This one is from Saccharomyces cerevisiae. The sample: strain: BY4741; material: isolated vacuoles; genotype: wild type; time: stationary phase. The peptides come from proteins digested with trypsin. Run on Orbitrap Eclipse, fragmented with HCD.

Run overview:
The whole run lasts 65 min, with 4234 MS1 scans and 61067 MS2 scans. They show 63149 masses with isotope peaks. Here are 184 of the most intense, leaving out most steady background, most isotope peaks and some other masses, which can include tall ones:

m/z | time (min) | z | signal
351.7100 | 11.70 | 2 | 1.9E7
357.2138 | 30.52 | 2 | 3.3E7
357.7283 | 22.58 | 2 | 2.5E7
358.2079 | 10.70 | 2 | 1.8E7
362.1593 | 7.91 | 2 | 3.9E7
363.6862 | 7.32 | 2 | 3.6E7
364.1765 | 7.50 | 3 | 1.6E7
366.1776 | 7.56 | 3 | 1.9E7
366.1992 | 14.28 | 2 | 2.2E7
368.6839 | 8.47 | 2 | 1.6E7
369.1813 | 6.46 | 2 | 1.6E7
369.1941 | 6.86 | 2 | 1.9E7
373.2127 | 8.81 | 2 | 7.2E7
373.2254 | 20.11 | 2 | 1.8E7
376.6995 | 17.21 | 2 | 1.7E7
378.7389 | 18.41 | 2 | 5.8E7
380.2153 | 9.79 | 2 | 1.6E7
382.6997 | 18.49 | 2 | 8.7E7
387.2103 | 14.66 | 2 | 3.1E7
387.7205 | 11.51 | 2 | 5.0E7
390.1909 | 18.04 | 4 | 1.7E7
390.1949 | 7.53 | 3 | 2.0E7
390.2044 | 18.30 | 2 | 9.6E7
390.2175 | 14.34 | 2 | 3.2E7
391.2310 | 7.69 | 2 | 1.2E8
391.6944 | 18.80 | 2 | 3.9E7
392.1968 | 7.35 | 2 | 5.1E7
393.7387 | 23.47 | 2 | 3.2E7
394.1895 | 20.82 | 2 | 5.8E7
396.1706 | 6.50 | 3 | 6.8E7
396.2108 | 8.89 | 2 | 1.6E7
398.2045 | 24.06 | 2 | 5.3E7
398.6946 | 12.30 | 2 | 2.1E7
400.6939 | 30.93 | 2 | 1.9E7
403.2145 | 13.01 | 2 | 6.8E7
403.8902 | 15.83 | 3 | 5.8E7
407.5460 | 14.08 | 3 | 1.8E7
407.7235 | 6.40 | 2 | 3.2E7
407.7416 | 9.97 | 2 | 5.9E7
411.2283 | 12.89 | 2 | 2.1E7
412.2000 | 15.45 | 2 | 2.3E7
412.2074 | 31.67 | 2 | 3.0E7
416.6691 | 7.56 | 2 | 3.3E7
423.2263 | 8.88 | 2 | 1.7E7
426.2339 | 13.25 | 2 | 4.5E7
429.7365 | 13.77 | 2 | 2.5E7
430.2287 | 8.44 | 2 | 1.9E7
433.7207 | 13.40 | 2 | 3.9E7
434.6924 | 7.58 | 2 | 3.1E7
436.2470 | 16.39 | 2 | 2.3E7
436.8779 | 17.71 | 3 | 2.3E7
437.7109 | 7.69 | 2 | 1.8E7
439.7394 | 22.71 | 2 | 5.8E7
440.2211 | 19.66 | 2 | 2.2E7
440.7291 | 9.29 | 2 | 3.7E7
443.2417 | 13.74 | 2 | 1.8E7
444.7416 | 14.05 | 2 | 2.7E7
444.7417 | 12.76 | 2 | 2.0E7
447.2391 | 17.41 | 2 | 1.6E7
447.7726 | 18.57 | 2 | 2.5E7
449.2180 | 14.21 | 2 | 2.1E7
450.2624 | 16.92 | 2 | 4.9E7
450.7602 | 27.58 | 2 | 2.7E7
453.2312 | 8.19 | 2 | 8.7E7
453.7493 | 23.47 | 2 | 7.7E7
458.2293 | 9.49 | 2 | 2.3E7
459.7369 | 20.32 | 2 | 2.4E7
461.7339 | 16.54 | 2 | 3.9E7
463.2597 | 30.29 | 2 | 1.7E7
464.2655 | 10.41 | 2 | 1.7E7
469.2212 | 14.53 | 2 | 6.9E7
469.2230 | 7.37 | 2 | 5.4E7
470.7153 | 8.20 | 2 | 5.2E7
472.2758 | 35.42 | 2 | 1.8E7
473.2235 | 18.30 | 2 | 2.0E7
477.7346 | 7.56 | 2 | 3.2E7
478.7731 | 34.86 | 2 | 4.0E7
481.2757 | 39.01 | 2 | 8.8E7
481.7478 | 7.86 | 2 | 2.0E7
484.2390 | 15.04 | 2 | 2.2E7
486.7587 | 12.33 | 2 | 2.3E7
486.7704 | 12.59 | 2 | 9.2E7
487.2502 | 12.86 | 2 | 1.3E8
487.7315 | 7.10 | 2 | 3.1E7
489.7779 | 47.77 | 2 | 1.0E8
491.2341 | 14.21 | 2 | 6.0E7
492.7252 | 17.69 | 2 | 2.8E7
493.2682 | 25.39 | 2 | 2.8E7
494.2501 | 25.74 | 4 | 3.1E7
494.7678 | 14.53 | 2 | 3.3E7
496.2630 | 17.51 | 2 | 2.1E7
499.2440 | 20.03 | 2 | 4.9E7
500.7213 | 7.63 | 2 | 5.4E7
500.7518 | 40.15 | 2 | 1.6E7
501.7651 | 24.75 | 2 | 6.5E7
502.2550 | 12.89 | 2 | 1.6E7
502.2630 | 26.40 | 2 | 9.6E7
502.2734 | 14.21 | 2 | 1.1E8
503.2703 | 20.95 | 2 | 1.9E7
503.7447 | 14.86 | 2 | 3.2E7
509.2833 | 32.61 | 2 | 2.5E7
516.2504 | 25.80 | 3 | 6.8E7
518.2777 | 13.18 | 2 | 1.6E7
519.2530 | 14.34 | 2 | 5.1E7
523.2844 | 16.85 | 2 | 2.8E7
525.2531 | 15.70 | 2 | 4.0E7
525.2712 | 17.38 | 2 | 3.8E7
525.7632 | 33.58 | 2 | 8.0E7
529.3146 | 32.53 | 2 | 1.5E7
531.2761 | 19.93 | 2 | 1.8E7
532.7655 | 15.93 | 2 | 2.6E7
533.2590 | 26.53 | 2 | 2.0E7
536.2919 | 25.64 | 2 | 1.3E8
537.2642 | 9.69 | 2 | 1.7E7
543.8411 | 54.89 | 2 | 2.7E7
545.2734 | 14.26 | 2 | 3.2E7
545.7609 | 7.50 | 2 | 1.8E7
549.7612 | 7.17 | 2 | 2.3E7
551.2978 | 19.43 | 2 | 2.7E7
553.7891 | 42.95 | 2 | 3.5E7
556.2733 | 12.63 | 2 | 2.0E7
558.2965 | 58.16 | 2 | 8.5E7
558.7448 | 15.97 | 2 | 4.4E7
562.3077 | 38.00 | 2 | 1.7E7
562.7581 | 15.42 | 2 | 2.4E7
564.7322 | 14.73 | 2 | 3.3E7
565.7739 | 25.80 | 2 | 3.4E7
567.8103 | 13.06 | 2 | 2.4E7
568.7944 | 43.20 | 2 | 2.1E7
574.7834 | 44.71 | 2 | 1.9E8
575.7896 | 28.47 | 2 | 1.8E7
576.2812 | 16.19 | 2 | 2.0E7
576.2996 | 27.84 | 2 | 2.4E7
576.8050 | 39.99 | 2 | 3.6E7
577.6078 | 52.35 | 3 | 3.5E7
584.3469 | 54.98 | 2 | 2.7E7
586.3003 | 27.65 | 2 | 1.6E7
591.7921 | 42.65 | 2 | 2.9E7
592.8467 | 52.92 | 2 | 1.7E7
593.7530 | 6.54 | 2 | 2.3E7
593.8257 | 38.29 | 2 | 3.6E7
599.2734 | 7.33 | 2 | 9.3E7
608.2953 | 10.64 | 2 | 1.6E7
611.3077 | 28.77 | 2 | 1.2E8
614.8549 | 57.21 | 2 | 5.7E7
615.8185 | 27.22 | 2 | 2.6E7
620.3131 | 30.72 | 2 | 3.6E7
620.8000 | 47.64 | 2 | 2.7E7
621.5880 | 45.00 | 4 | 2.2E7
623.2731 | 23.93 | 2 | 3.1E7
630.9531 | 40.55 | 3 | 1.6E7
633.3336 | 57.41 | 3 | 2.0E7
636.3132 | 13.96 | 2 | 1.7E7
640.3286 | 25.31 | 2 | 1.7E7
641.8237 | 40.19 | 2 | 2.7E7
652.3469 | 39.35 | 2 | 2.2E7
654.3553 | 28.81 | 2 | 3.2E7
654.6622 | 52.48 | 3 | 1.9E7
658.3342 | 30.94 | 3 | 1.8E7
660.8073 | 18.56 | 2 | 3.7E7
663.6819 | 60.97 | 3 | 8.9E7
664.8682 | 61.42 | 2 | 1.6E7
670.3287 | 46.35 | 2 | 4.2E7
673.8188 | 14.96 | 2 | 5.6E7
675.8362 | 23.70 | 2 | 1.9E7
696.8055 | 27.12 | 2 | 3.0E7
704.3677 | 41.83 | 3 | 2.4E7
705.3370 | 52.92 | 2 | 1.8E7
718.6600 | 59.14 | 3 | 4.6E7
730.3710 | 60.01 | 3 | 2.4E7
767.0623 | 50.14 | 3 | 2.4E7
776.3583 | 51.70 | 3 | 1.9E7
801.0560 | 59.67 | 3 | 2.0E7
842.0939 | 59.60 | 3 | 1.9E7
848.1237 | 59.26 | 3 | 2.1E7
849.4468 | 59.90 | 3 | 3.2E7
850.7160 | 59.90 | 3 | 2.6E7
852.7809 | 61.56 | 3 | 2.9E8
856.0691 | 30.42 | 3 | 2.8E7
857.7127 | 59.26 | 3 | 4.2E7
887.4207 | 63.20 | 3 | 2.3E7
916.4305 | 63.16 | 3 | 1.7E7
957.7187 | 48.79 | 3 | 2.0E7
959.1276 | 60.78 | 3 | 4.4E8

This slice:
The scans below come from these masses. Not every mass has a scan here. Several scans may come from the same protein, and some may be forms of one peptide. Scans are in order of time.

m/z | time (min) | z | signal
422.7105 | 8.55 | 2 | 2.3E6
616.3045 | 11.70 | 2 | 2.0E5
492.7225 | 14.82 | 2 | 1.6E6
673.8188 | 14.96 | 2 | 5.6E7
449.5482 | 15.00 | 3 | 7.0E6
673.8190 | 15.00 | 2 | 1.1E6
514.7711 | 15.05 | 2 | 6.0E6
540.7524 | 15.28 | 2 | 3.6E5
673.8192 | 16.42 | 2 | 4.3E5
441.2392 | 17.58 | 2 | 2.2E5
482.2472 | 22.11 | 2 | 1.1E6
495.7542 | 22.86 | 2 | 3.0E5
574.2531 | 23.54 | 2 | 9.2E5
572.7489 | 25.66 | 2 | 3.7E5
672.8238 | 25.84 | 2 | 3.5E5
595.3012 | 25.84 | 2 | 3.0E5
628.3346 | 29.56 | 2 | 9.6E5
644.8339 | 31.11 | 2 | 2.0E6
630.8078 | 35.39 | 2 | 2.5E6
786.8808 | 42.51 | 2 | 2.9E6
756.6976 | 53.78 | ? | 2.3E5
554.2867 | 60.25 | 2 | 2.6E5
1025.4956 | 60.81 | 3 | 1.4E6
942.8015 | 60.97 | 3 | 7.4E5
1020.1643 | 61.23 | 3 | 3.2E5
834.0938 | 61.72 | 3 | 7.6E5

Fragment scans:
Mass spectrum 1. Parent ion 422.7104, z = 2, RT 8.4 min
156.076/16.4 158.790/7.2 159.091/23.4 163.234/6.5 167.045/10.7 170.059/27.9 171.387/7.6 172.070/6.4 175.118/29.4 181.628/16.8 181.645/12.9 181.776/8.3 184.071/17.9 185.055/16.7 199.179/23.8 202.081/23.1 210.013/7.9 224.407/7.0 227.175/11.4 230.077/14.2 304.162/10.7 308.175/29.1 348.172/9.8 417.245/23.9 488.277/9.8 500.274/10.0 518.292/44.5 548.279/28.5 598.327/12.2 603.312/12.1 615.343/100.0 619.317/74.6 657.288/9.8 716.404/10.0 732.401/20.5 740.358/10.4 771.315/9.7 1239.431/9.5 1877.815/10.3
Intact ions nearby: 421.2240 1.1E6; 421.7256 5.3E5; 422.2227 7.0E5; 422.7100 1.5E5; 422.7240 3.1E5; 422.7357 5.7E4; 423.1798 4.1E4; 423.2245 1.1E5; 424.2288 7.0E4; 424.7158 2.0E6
Assignment: NDPTIER
Assignment confidence: almost certain, 99%
Source protein: V-type proton ATPase subunit B (VMA2, P16140)
Labelled peaks:
175.12 → y1
304.16 → y2
417.25 → y3
518.29 → y4
615.34 → y5
308.18 → y5++
230.08 → b2
202.08 → a2

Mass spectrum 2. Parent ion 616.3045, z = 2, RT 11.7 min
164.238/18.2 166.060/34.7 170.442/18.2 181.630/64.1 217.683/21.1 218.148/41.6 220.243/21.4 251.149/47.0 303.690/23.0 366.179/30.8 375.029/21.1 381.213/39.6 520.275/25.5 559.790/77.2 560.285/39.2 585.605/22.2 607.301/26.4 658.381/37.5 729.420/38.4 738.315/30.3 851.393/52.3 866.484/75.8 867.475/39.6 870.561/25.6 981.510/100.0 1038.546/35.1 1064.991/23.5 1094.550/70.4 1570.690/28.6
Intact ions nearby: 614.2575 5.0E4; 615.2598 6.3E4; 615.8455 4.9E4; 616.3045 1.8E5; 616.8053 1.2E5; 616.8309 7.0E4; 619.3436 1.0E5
Assignment: HGDVSNQLYAK
Assignment confidence: more likely than not, 70%
Source protein: V-type proton ATPase subunit B (VMA2, P16140), if the peptide is right
Labelled peaks:
218.15 → y2
381.21 → y3
1094.55 → y10
738.32 → b7
851.39 → b8
607.30 → prec-H2O++

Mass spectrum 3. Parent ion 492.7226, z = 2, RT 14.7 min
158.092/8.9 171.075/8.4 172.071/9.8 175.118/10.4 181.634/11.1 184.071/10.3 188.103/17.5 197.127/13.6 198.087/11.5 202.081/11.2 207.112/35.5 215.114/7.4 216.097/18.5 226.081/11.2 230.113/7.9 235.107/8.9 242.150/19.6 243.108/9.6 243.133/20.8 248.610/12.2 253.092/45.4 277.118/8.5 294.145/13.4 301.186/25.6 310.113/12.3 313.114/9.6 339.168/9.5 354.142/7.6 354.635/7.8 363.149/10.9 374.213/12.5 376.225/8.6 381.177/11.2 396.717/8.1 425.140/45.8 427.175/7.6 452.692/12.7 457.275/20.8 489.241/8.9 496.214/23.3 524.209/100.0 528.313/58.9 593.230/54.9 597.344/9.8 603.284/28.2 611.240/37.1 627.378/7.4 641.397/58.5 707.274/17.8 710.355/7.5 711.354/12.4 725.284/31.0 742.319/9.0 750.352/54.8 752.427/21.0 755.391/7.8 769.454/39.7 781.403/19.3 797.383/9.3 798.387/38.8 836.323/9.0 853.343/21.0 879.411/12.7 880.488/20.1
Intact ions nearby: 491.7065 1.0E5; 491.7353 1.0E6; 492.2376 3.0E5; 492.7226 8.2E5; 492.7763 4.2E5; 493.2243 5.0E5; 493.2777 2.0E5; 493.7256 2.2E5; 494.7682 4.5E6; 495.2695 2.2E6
Assignment: DHGDVSNQL
Assignment confidence: almost certain, 99%
Source protein: V-type proton ATPase subunit B (VMA2, P16140)
Labelled peaks:
253.09 → b2
310.11 → b3
425.14 → b4
524.21 → b5
611.24 → b6
725.28 → b7
363.15 → b7++
853.34 → b8
427.18 → b8++
242.15 → y2-H2O
243.13 → y2-NH3
593.23 → b6-H2O
707.27 → b7-H2O
354.14 → b7-H2O++
354.64 → b7-NH3++
496.21 → a5

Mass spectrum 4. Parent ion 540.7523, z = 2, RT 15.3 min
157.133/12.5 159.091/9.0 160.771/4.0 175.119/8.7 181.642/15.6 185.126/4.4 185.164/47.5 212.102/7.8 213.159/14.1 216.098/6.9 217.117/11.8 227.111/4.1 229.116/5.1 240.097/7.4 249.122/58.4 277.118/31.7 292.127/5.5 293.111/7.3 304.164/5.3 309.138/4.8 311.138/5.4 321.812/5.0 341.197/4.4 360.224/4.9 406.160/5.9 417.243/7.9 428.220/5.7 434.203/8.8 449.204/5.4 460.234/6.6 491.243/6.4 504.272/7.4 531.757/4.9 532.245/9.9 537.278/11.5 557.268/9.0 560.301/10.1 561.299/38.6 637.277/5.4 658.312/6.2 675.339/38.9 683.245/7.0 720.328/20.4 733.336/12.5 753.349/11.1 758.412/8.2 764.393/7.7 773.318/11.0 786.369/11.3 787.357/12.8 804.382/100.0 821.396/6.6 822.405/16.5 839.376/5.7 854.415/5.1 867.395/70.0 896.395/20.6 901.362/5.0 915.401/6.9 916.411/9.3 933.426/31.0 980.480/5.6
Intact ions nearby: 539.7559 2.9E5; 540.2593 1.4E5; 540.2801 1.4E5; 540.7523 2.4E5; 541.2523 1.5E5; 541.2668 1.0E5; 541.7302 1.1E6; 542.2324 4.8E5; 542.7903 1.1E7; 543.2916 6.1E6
Assignment: FEENGSLER
Assignment confidence: almost certain, 99%
Source protein: V-type proton ATPase subunit B (VMA2, P16140)
Labelled peaks:
175.12 → y1
304.16 → y2
417.24 → y3
504.27 → y4
561.30 → y5
675.34 → y6
804.38 → y7
933.43 → y8
277.12 → b2
406.16 → b3
658.31 → y6-NH3
786.37 → y7-H2O
787.36 → y7-NH3
915.40 → y8-H2O
916.41 → y8-NH3
249.12 → a2
532.25 → prec-NH3++

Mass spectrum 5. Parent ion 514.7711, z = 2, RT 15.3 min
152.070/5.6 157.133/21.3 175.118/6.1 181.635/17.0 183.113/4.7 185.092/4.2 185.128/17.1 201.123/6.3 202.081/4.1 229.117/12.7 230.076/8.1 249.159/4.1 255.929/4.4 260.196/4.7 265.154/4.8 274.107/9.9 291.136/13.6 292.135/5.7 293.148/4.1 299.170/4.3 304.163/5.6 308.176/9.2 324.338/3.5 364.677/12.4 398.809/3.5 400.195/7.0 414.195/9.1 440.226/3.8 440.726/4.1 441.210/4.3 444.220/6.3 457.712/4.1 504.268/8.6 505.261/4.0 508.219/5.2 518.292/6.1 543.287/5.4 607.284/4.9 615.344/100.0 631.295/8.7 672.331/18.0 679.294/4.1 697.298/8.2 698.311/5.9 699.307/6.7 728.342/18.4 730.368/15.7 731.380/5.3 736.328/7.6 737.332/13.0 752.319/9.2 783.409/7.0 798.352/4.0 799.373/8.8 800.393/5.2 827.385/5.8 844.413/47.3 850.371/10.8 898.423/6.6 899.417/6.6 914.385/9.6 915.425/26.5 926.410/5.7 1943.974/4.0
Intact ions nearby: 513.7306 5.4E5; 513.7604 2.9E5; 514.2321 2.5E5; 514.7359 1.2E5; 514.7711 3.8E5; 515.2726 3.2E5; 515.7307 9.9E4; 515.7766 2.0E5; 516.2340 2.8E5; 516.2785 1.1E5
Against scan 1, this peptide measures about 184.12 Da heavier. Recurring here: scan 1's y1, y2, y4, y5 and y5++. Moved by the same mass: that scan's b2 to 414.20 (b4 here).
Assignment: LANDPTIER
Assignment confidence: almost certain, 99%
Source protein: V-type proton ATPase subunit B (VMA2, P16140)
Labelled peaks:
175.12 → y1
304.16 → y2
518.29 → y4
615.34 → y5
308.18 → y5++
730.37 → y6
844.41 → y7
185.13 → b2
299.17 → b3
414.20 → b4
827.39 → y7-NH3
898.42 → y8-NH3
157.13 → a2

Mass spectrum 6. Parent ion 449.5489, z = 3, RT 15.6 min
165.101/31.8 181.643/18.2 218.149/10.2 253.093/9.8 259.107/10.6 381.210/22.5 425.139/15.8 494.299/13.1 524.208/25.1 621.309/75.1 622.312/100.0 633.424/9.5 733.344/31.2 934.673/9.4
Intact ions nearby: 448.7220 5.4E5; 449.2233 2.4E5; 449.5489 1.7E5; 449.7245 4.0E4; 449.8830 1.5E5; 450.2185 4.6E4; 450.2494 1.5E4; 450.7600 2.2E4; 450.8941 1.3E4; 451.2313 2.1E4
Relative to scan 3, this peptide measures about 362.19 Da heavier. Shared peaks include scan 3's b2, b4 and b5.
Assignment: DHGDVSNQLYAK
Assignment confidence: almost certain, 99%
Source protein: V-type proton ATPase subunit B (VMA2, P16140)
Labelled peaks:
218.15 → y2
381.21 → y3
494.30 → y4
253.09 → b2
425.14 → b4
524.21 → b5

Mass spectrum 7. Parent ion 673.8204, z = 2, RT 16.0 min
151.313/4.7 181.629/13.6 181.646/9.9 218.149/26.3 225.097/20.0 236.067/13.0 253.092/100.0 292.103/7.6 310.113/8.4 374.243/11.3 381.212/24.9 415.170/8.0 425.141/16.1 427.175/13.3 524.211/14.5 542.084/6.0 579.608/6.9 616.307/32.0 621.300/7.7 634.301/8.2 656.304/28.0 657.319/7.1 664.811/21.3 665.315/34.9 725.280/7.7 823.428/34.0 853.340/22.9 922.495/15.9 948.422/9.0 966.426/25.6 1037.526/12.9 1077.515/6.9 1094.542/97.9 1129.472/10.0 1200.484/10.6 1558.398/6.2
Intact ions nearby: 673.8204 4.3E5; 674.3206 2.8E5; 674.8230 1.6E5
Same neutral mass as scan 6, in a different charge state and at about the same time. Shared peaks include that scan's b2, b4, b5, y2 and y3.
Assignment: DHGDVSNQLYAK
Assignment confidence: almost certain, 99%
Source protein: V-type proton ATPase subunit B (VMA2, P16140)
Labelled peaks:
218.15 → y2
381.21 → y3
823.43 → y7
922.50 → y8
1037.53 → y9
1094.54 → y10
616.31 → y11++
253.09 → b2
310.11 → b3
425.14 → b4
524.21 → b5
725.28 → b7
853.34 → b8
427.18 → b8++
966.43 → b9
1129.47 → b10
1077.52 → y10-NH3
292.10 → b3-H2O
948.42 → b9-H2O
225.10 → a2
664.81 → prec-H2O++
665.32 → prec-NH3++

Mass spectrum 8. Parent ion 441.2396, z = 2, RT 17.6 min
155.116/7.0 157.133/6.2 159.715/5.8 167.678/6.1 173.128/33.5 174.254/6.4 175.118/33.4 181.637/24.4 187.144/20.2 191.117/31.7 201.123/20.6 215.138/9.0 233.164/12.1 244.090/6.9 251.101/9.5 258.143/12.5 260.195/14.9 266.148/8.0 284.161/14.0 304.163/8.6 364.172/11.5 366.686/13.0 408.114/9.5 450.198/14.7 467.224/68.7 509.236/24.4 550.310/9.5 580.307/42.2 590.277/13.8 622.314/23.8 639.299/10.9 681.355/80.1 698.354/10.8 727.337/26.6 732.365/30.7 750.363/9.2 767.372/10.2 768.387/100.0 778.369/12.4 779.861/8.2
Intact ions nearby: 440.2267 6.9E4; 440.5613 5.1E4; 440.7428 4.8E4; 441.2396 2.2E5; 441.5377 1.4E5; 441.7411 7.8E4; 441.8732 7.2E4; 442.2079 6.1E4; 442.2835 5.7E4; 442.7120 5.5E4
Assignment: LSTIYER
Assignment confidence: almost certain, 99%
Source protein: V-type proton ATPase subunit B (VMA2, P16140)
Labelled peaks:
175.12 → y1
304.16 → y2
467.22 → y3
580.31 → y4
681.36 → y5
768.39 → y6
201.12 → b2
450.20 → y3-NH3
284.16 → b3-H2O
173.13 → a2
187.14 → int TI-CO
215.14 → int TI

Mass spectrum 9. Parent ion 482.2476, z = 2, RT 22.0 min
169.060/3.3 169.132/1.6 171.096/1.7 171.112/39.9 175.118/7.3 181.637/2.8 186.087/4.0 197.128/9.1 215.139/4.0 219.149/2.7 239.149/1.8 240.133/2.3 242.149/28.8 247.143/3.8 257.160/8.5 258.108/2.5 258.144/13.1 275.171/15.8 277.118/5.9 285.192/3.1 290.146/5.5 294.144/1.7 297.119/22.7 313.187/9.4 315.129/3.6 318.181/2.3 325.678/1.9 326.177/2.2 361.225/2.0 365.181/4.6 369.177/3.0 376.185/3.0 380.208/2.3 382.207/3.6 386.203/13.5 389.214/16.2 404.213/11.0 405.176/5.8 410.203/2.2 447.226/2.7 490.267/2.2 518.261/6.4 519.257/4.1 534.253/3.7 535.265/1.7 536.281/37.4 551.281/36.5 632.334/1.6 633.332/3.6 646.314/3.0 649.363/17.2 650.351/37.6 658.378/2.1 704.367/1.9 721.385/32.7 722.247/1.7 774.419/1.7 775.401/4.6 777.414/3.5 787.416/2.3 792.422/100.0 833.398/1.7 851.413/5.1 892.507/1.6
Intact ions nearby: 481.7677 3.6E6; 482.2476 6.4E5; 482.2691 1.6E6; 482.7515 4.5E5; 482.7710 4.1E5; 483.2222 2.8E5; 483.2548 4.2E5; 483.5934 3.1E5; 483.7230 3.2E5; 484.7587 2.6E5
Assignment: EGQIFVDR
Assignment confidence: almost certain, 99%
Source protein: V-type proton ATPase subunit B (VMA2, P16140)
Labelled peaks:
175.12 → y1
290.15 → y2
389.21 → y3
536.28 → y4
649.36 → y5
777.41 → y6
315.13 → b3
519.26 → y4-NH3
632.33 → y5-NH3
380.21 → y6-H2O++
169.06 → b2-H2O
297.12 → b3-H2O
410.20 → b4-H2O

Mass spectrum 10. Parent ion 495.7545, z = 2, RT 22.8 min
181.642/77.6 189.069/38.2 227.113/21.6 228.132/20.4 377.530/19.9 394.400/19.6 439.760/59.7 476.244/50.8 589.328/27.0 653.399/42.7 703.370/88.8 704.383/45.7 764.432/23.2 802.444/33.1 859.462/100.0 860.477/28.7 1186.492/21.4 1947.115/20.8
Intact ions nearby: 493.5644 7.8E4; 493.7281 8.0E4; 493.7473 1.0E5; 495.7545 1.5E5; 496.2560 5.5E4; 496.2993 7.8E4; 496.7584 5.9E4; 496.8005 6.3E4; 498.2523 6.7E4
Assignment: MGVNLETAR
Assignment confidence: almost certain, 99%
Source protein: V-type proton ATPase subunit B (VMA2, P16140)
Labelled peaks:
476.24 → y4
589.33 → y5
703.37 → y6
802.44 → y7
859.46 → y8
189.07 → b2
228.13 → int NL

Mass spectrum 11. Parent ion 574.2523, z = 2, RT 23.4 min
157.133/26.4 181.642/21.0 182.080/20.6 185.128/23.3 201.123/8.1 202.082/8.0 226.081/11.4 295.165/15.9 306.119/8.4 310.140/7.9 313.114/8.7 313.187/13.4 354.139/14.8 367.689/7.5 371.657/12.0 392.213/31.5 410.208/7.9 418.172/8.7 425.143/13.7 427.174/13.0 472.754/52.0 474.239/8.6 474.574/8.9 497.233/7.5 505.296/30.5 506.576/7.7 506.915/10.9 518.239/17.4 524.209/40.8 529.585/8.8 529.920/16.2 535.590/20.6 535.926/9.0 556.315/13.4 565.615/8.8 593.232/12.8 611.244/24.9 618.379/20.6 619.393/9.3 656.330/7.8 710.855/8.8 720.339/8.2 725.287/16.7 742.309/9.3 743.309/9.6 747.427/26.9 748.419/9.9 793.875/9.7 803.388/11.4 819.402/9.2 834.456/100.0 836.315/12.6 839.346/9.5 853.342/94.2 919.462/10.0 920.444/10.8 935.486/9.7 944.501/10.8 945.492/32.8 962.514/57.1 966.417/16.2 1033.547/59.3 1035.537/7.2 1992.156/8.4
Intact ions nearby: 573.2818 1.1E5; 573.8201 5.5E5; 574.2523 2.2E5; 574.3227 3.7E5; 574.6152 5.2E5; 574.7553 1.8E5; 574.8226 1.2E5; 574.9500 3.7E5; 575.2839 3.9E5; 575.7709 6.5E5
Compared with scan 3, the neutral mass is about 163.06 Da heavier. Shared peaks include that scan's b4, b5, b6, b7, b8 and b8++.
Assignment: DHGDVSNQLY
Assignment confidence: almost certain, 99%
Source protein: V-type proton ATPase subunit B (VMA2, P16140)
Labelled peaks:
182.08 → y1
295.17 → y2
425.14 → b4
524.21 → b5
611.24 → b6
306.12 → b6++
725.29 → b7
853.34 → b8
427.17 → b8++
966.42 → b9
593.23 → b6-H2O
354.14 → b7-H2O++
836.32 → b8-NH3
418.17 → b8-H2O++

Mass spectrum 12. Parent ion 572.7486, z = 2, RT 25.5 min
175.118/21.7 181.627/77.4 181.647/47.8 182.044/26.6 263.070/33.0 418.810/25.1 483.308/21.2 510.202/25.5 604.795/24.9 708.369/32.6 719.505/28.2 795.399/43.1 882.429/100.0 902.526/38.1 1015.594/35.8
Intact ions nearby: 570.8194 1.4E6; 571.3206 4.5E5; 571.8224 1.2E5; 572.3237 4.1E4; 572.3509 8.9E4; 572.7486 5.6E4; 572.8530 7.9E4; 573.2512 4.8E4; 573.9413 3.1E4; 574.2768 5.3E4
Assignment: DM[Oxidation]SSYADALR
Assignment confidence: highly likely, 85%
Source protein: V-type proton ATPase subunit B (VMA2, P16140)
Labelled peaks:
175.12 → y1
708.37 → y6
795.40 → y7
882.43 → y8
263.07 → b2

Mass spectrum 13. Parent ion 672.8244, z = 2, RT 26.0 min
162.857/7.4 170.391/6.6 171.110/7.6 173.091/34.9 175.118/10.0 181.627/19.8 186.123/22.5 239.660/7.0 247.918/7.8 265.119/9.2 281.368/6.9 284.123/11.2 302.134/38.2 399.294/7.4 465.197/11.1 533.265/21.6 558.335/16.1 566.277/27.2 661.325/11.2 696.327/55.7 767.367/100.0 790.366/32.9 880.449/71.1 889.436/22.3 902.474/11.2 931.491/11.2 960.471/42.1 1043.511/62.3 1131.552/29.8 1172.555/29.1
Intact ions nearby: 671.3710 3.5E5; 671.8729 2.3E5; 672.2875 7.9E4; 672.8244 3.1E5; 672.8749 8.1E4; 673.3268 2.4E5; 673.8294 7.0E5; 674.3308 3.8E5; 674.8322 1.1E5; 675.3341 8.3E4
Assignment: TAEYLAYQTER
Assignment confidence: almost certain, 99%
Source protein: V-type proton ATPase subunit B (VMA2, P16140)
Labelled peaks:
175.12 → y1
533.27 → y4
696.33 → y5
767.37 → y6
880.45 → y7
1043.51 → y8
1172.56 → y9
173.09 → b2
302.13 → b3
465.20 → b4
284.12 → b3-H2O

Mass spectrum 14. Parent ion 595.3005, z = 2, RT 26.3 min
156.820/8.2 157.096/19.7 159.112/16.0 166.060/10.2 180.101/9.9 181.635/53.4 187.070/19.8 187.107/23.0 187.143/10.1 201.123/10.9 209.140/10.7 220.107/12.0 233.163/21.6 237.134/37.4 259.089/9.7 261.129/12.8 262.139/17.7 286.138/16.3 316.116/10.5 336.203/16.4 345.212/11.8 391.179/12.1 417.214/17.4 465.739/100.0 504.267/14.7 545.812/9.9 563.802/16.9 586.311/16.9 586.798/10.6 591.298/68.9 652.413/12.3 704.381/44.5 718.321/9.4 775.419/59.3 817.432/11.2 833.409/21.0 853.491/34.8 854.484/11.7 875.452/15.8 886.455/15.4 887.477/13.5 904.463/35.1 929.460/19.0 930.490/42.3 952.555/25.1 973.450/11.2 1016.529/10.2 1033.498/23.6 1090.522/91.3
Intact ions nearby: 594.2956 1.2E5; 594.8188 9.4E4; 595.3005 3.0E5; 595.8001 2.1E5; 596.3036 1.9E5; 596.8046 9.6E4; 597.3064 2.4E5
Assignment: VGEEALSIEDK
Assignment confidence: almost certain, 99%
Source protein: V-type proton ATPase subunit B (VMA2, P16140)
Labelled peaks:
262.14 → y2
391.18 → y3
504.27 → y4
591.30 → y5
704.38 → y6
775.42 → y7
904.46 → y8
1033.50 → y9
1090.52 → y10
157.10 → b2
286.14 → b3
886.46 → y8-H2O
586.80 → prec-NH3++

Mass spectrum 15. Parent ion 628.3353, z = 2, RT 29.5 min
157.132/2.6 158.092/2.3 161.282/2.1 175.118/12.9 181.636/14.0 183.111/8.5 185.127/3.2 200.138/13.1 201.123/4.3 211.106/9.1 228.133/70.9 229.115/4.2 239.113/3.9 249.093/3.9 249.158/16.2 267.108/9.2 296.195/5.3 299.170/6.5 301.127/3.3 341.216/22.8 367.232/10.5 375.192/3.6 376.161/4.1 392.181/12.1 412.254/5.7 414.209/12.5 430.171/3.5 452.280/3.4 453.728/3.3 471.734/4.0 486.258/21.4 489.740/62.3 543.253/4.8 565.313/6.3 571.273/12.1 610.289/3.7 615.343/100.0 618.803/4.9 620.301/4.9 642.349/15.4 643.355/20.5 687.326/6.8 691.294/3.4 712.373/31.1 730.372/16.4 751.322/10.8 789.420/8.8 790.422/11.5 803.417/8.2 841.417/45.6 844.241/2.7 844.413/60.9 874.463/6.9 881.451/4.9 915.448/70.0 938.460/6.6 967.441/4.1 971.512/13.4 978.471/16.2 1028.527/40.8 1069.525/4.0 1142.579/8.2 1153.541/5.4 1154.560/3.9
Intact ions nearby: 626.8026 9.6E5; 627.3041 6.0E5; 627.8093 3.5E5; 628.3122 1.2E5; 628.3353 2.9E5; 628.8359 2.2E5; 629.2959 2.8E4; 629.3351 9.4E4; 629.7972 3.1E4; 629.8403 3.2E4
Against scan 5, this peptide measures about 227.13 Da heavier. The peaks in common include that scan's y1, y5, y6 and y7. Shifted by that mass: scan 5's b2 to 412.25 (b4 here).
Assignment: LNLANDPTIER
Assignment confidence: almost certain, 99%
Source protein: V-type proton ATPase subunit B (VMA2, P16140)
Labelled peaks:
175.12 → y1
615.34 → y5
730.37 → y6
844.41 → y7
915.45 → y8
1028.53 → y9
1142.58 → y10
228.13 → b2
341.22 → b3
412.25 → b4
158.09 → y1-NH3
299.17 → y5-H2O++
211.11 → b2-NH3
200.14 → a2
157.13 → int LA-CO
185.13 → int LA

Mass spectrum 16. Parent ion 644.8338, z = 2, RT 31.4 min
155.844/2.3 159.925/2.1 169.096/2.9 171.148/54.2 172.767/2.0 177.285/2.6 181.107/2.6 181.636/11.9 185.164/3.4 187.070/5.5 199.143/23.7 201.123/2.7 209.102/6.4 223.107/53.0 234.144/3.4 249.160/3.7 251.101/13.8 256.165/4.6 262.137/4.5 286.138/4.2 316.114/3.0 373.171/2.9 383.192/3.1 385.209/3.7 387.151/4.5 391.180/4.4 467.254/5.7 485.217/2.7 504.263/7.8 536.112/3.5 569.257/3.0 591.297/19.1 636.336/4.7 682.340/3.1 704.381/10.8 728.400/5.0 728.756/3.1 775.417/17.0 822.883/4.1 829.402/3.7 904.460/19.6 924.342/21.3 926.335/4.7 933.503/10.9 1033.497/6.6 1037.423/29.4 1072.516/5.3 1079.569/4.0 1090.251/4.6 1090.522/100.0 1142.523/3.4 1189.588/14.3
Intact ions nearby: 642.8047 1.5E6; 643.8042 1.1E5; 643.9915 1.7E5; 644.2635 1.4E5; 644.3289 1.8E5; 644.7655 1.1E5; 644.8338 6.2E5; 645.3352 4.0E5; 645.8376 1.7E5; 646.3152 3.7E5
Compared with scan 14, this peptide measures about 99.07 Da heavier. The peaks in common include scan 14's y3, y4, y5, y6, y7, y8, y9 and y10. Shifted by that mass: that scan's b2 to 256.17 (b3 here), b3 to 385.21 (b4 here).
Assignment: VVGEEALSIEDK
Assignment confidence: almost certain, 99%
Source protein: V-type proton ATPase subunit B (VMA2, P16140)
Labelled peaks:
262.14 → y2
391.18 → y3
504.26 → y4
591.30 → y5
704.38 → y6
775.42 → y7
904.46 → y8
1033.50 → y9
1090.52 → y10
1189.59 → y11
199.14 → b2
256.17 → b3
385.21 → b4
373.17 → y3-H2O
1072.52 → y10-H2O
171.15 → a2
187.07 → int GE
201.12 → int LS
286.14 → int VGE
316.11 → int GEE
387.15 → int GEEA

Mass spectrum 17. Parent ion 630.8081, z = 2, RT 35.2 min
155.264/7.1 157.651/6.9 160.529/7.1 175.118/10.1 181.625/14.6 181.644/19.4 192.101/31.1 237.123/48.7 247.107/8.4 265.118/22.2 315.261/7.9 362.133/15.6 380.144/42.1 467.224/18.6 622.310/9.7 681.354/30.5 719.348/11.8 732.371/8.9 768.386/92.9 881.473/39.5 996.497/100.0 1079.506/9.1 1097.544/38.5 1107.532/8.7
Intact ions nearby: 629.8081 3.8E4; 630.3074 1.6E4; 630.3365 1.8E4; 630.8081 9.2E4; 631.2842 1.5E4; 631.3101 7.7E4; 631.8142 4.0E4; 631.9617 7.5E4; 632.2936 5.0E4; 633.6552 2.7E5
Relative to scan 8, the neutral mass is about 379.14 Da heavier. Shared peaks include scan 8's y1, y3, y5 and y6.
Assignment: YTDLSTIYER
Assignment confidence: almost certain, 99%
Source protein: V-type proton ATPase subunit B (VMA2, P16140)
Labelled peaks:
175.12 → y1
467.22 → y3
681.35 → y5
768.39 → y6
881.47 → y7
996.50 → y8
1097.54 → y9
265.12 → b2
380.14 → b3
247.11 → b2-H2O
362.13 → b3-H2O
237.12 → a2

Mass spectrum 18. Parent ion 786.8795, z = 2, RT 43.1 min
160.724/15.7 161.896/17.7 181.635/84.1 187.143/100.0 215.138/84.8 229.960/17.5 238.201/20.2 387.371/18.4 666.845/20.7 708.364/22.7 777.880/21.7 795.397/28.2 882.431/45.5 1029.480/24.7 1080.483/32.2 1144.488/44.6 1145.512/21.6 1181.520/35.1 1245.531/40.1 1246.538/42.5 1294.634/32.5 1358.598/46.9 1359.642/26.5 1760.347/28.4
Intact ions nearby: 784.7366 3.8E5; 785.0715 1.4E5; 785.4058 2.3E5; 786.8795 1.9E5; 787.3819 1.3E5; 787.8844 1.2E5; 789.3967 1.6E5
Relative to scan 12, the neutral mass is about 428.26 Da heavier. Recurring here: scan 12's y6, y7 and y8.
Assignment: TILTDM[Oxidation]SSYADALR
Assignment confidence: almost certain, 99%
Source protein: V-type proton ATPase subunit B (VMA2, P16140)
Labelled peaks:
708.36 → y6
795.40 → y7
882.43 → y8
1144.49 → y10
1245.53 → y11
215.14 → b2
187.14 → a2
777.88 → prec-H2O++
1246.54 → y11 13C

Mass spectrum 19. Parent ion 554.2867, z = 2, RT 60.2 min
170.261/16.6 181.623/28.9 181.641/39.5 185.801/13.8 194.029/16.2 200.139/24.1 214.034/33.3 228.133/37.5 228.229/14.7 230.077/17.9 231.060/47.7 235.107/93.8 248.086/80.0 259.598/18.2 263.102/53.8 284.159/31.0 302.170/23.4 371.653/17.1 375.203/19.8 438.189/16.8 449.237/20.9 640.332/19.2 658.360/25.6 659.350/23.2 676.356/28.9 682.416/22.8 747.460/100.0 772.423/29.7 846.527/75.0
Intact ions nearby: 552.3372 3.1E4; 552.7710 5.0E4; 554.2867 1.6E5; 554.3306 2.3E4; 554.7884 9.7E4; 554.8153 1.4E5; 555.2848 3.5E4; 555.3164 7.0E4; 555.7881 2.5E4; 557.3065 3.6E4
Assignment: TSLFLNLAND
Assignment confidence: highly likely, 85%
Source protein: V-type proton ATPase subunit B (VMA2, P16140)
Labelled peaks:
248.09 → y2
302.17 → b3
449.24 → b4
676.36 → b6
230.08 → y2-H2O
231.06 → y2-NH3
284.16 → b3-H2O
658.36 → b6-H2O
659.35 → b6-NH3
772.42 → b7-NH3
375.20 → int FLN

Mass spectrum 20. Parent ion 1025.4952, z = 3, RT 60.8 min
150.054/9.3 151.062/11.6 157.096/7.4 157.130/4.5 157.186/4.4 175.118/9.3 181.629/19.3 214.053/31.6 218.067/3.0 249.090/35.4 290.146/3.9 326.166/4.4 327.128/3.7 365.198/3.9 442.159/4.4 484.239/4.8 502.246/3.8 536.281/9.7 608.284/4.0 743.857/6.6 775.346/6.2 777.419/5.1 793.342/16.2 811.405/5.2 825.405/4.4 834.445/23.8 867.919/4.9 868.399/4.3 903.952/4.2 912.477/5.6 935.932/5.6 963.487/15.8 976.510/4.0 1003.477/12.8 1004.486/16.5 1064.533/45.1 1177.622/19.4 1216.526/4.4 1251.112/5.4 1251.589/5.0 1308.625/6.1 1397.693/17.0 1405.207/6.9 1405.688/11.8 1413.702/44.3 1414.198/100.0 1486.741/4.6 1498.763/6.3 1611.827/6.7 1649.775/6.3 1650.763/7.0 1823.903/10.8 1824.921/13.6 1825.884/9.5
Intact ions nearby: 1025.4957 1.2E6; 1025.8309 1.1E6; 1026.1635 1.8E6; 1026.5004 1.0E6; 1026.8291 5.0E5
Relative to scan 9, this peptide measures about 2110.98 Da heavier. Recurring here: scan 9's y1, y2, y4 and y6.
Assignment: TM[Oxidation]PNDDITHPIPDLTGYITEGQIFVDR
Assignment confidence: almost certain, 99%
Source protein: V-type proton ATPase subunit B (VMA2, P16140)
Labelled peaks:
175.12 → y1
290.15 → y2
536.28 → y4
777.42 → y6
834.45 → y7
963.49 → y8
1064.53 → y9
1177.62 → y10
1397.69 → y12
1498.76 → y13
1611.83 → y14
1823.90 → y16
912.48 → y16++
1413.70 → y25++
249.09 → b2
1251.59 → b11
867.92 → b16++
903.95 → y16-NH3++
1405.21 → y25-NH3++
327.13 → int PND
442.16 → int PNDD
484.24 → int PDLTG
1414.20 → y25++ 13C
1824.92 → y16 13C

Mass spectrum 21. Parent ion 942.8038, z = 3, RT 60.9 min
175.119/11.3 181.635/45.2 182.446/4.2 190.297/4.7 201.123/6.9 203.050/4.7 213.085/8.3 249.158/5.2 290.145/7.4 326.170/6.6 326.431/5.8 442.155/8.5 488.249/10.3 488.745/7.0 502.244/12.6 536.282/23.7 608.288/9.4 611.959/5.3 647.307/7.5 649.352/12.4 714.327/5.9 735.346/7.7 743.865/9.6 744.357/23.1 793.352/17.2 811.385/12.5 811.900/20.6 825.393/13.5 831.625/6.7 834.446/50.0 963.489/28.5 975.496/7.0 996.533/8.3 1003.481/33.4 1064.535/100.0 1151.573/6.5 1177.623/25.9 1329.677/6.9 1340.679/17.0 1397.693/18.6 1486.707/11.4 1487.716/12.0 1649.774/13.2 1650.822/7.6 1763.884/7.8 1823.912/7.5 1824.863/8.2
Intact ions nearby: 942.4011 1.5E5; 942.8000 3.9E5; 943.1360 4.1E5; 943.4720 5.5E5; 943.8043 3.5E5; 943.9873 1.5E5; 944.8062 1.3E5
Relative to scan 9, the neutral mass is about 1862.91 Da heavier. Recurring here: that scan's y1, y2 and y4.
Assignment: PNDDITHPIPDLTGYITEGQIFVDR
Assignment confidence: almost certain, 99%
Source protein: V-type proton ATPase subunit B (VMA2, P16140)
Labelled peaks:
175.12 → y1
290.15 → y2
536.28 → y4
834.45 → y7
963.49 → y8
1064.54 → y9
1177.62 → y10
1340.68 → y11
1397.69 → y12
1823.91 → y16
442.16 → b4
793.35 → b7
1003.48 → b9
502.24 → b9++
608.29 → b11++
1486.71 → b14
743.87 → b14++
1649.77 → b15
825.39 → b15++
735.35 → b14-NH3++
213.09 → int PD
326.17 → int IPD
1487.72 → b14 13C

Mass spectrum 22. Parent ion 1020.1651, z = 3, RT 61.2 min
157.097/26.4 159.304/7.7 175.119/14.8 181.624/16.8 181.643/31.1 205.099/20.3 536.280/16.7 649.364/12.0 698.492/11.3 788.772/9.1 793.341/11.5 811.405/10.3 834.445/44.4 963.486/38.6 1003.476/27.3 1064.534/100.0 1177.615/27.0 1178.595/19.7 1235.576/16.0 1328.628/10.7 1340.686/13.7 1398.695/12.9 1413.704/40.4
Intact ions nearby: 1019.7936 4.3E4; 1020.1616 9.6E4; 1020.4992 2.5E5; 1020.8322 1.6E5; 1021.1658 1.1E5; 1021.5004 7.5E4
Compared with scan 20, this peptide measures about 15.99 Da lighter. The peaks in common include that scan's y1, y4, y7, y8, y9, y10 and y25++. Shifted by that mass: scan 20's b11 to 1235.58.
Assignment: TMPNDDITHPIPDLTGYITEGQIFVDR
Assignment confidence: highly likely, 90%
Source protein: V-type proton ATPase subunit B (VMA2, P16140)
Labelled peaks:
175.12 → y1
536.28 → y4
649.36 → y5
834.45 → y7
963.49 → y8
1064.53 → y9
1177.62 → y10
1340.69 → y11
1413.70 → y25++
1235.58 → b11
205.10 → a2

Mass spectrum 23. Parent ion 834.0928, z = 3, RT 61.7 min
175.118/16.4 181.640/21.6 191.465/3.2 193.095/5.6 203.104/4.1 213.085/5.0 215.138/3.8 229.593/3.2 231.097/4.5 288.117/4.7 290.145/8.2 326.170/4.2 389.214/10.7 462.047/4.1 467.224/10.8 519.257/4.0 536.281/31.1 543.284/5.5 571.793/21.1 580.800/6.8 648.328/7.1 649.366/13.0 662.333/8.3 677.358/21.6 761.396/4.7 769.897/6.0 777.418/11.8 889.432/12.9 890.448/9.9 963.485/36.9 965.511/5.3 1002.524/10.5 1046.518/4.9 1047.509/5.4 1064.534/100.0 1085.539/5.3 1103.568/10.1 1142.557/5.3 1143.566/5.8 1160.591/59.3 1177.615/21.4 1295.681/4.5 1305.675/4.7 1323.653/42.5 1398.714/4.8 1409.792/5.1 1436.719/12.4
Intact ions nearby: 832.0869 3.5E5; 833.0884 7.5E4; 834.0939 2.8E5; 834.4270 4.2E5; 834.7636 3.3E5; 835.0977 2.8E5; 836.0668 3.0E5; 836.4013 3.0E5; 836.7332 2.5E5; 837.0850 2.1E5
Relative to scan 21, the neutral mass is about 326.13 Da lighter. Shared peaks include that scan's y1, y2, y4, y8, y9 and y10. Moved by the same mass, divided by the ion's charge: scan 21's b7 to 467.22 (b4 here), b9 to 677.36 (b6 here), b14 to 1160.59 (b11 here), b14++ to 580.80 (b11++ here), b15 to 1323.65 (b12 here).
Assignment: DITHPIPDLTGYITEGQIFVDR
Assignment confidence: almost certain, 99%
Source protein: V-type proton ATPase subunit B (VMA2, P16140)
Labelled peaks:
175.12 → y1
290.15 → y2
389.21 → y3
536.28 → y4
649.37 → y5
777.42 → y6
963.49 → y8
1064.53 → y9
1177.62 → y10
467.22 → b4
677.36 → b6
889.43 → b8
1002.52 → b9
1103.57 → b10
1160.59 → b11
580.80 → b11++
1323.65 → b12
662.33 → b12++
519.26 → y4-NH3
1046.52 → y9-H2O
1047.51 → y9-NH3
543.28 → b10-H2O++
571.79 → b11-H2O++
203.10 → int TE-CO
213.09 → int PD
215.14 → int IT
231.10 → int TE
288.12 → int TEG
326.17 → int IPD

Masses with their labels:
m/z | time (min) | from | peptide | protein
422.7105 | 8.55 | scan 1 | NDPTIER | VMA2
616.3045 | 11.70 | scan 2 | HGDVSNQLYAK (uncertain) | VMA2, if the peptide is right
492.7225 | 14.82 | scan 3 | DHGDVSNQL | VMA2
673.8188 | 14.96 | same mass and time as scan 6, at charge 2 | DHGDVSNQLYAK | VMA2
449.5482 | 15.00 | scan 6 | DHGDVSNQLYAK | VMA2
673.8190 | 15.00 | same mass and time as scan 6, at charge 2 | DHGDVSNQLYAK | VMA2
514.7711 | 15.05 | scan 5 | LANDPTIER | VMA2
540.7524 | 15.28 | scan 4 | FEENGSLER | VMA2
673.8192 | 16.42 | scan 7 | DHGDVSNQLYAK | VMA2
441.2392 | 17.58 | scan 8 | LSTIYER | VMA2
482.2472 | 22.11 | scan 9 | EGQIFVDR | VMA2
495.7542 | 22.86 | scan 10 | MGVNLETAR | VMA2
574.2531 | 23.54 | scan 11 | DHGDVSNQLY | VMA2
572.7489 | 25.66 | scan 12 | DM[Oxidation]SSYADALR | VMA2
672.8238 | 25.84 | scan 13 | TAEYLAYQTER | VMA2
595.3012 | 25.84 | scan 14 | VGEEALSIEDK | VMA2
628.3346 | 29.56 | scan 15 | LNLANDPTIER | VMA2
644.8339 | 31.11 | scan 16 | VVGEEALSIEDK | VMA2
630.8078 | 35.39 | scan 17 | YTDLSTIYER | VMA2
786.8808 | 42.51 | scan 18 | TILTDM[Oxidation]SSYADALR | VMA2
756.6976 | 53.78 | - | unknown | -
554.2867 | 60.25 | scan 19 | TSLFLNLAND | VMA2
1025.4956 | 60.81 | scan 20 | TM[Oxidation]PNDDITHPIPDLTGYITEGQIFVDR | VMA2
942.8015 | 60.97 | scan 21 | PNDDITHPIPDLTGYITEGQIFVDR | VMA2
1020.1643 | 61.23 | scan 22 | TMPNDDITHPIPDLTGYITEGQIFVDR | VMA2
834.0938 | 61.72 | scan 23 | DITHPIPDLTGYITEGQIFVDR | VMA2

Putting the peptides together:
- Scans 1, 3, 4, 5, 6, 7, 8, 9, 10, 11, 12, 13, 14, 15, 16, 17, 18, 19, 20, 21, 22 and 23: 20 peptides of V-type proton ATPase subunit B (VMA2, P16140). These scans cover residues 215-223, 229-252, 262-272, 276-289, 309-318, 336-362, 395-406 and 419-430 of its 517 residues. Scan 2 may belong here too.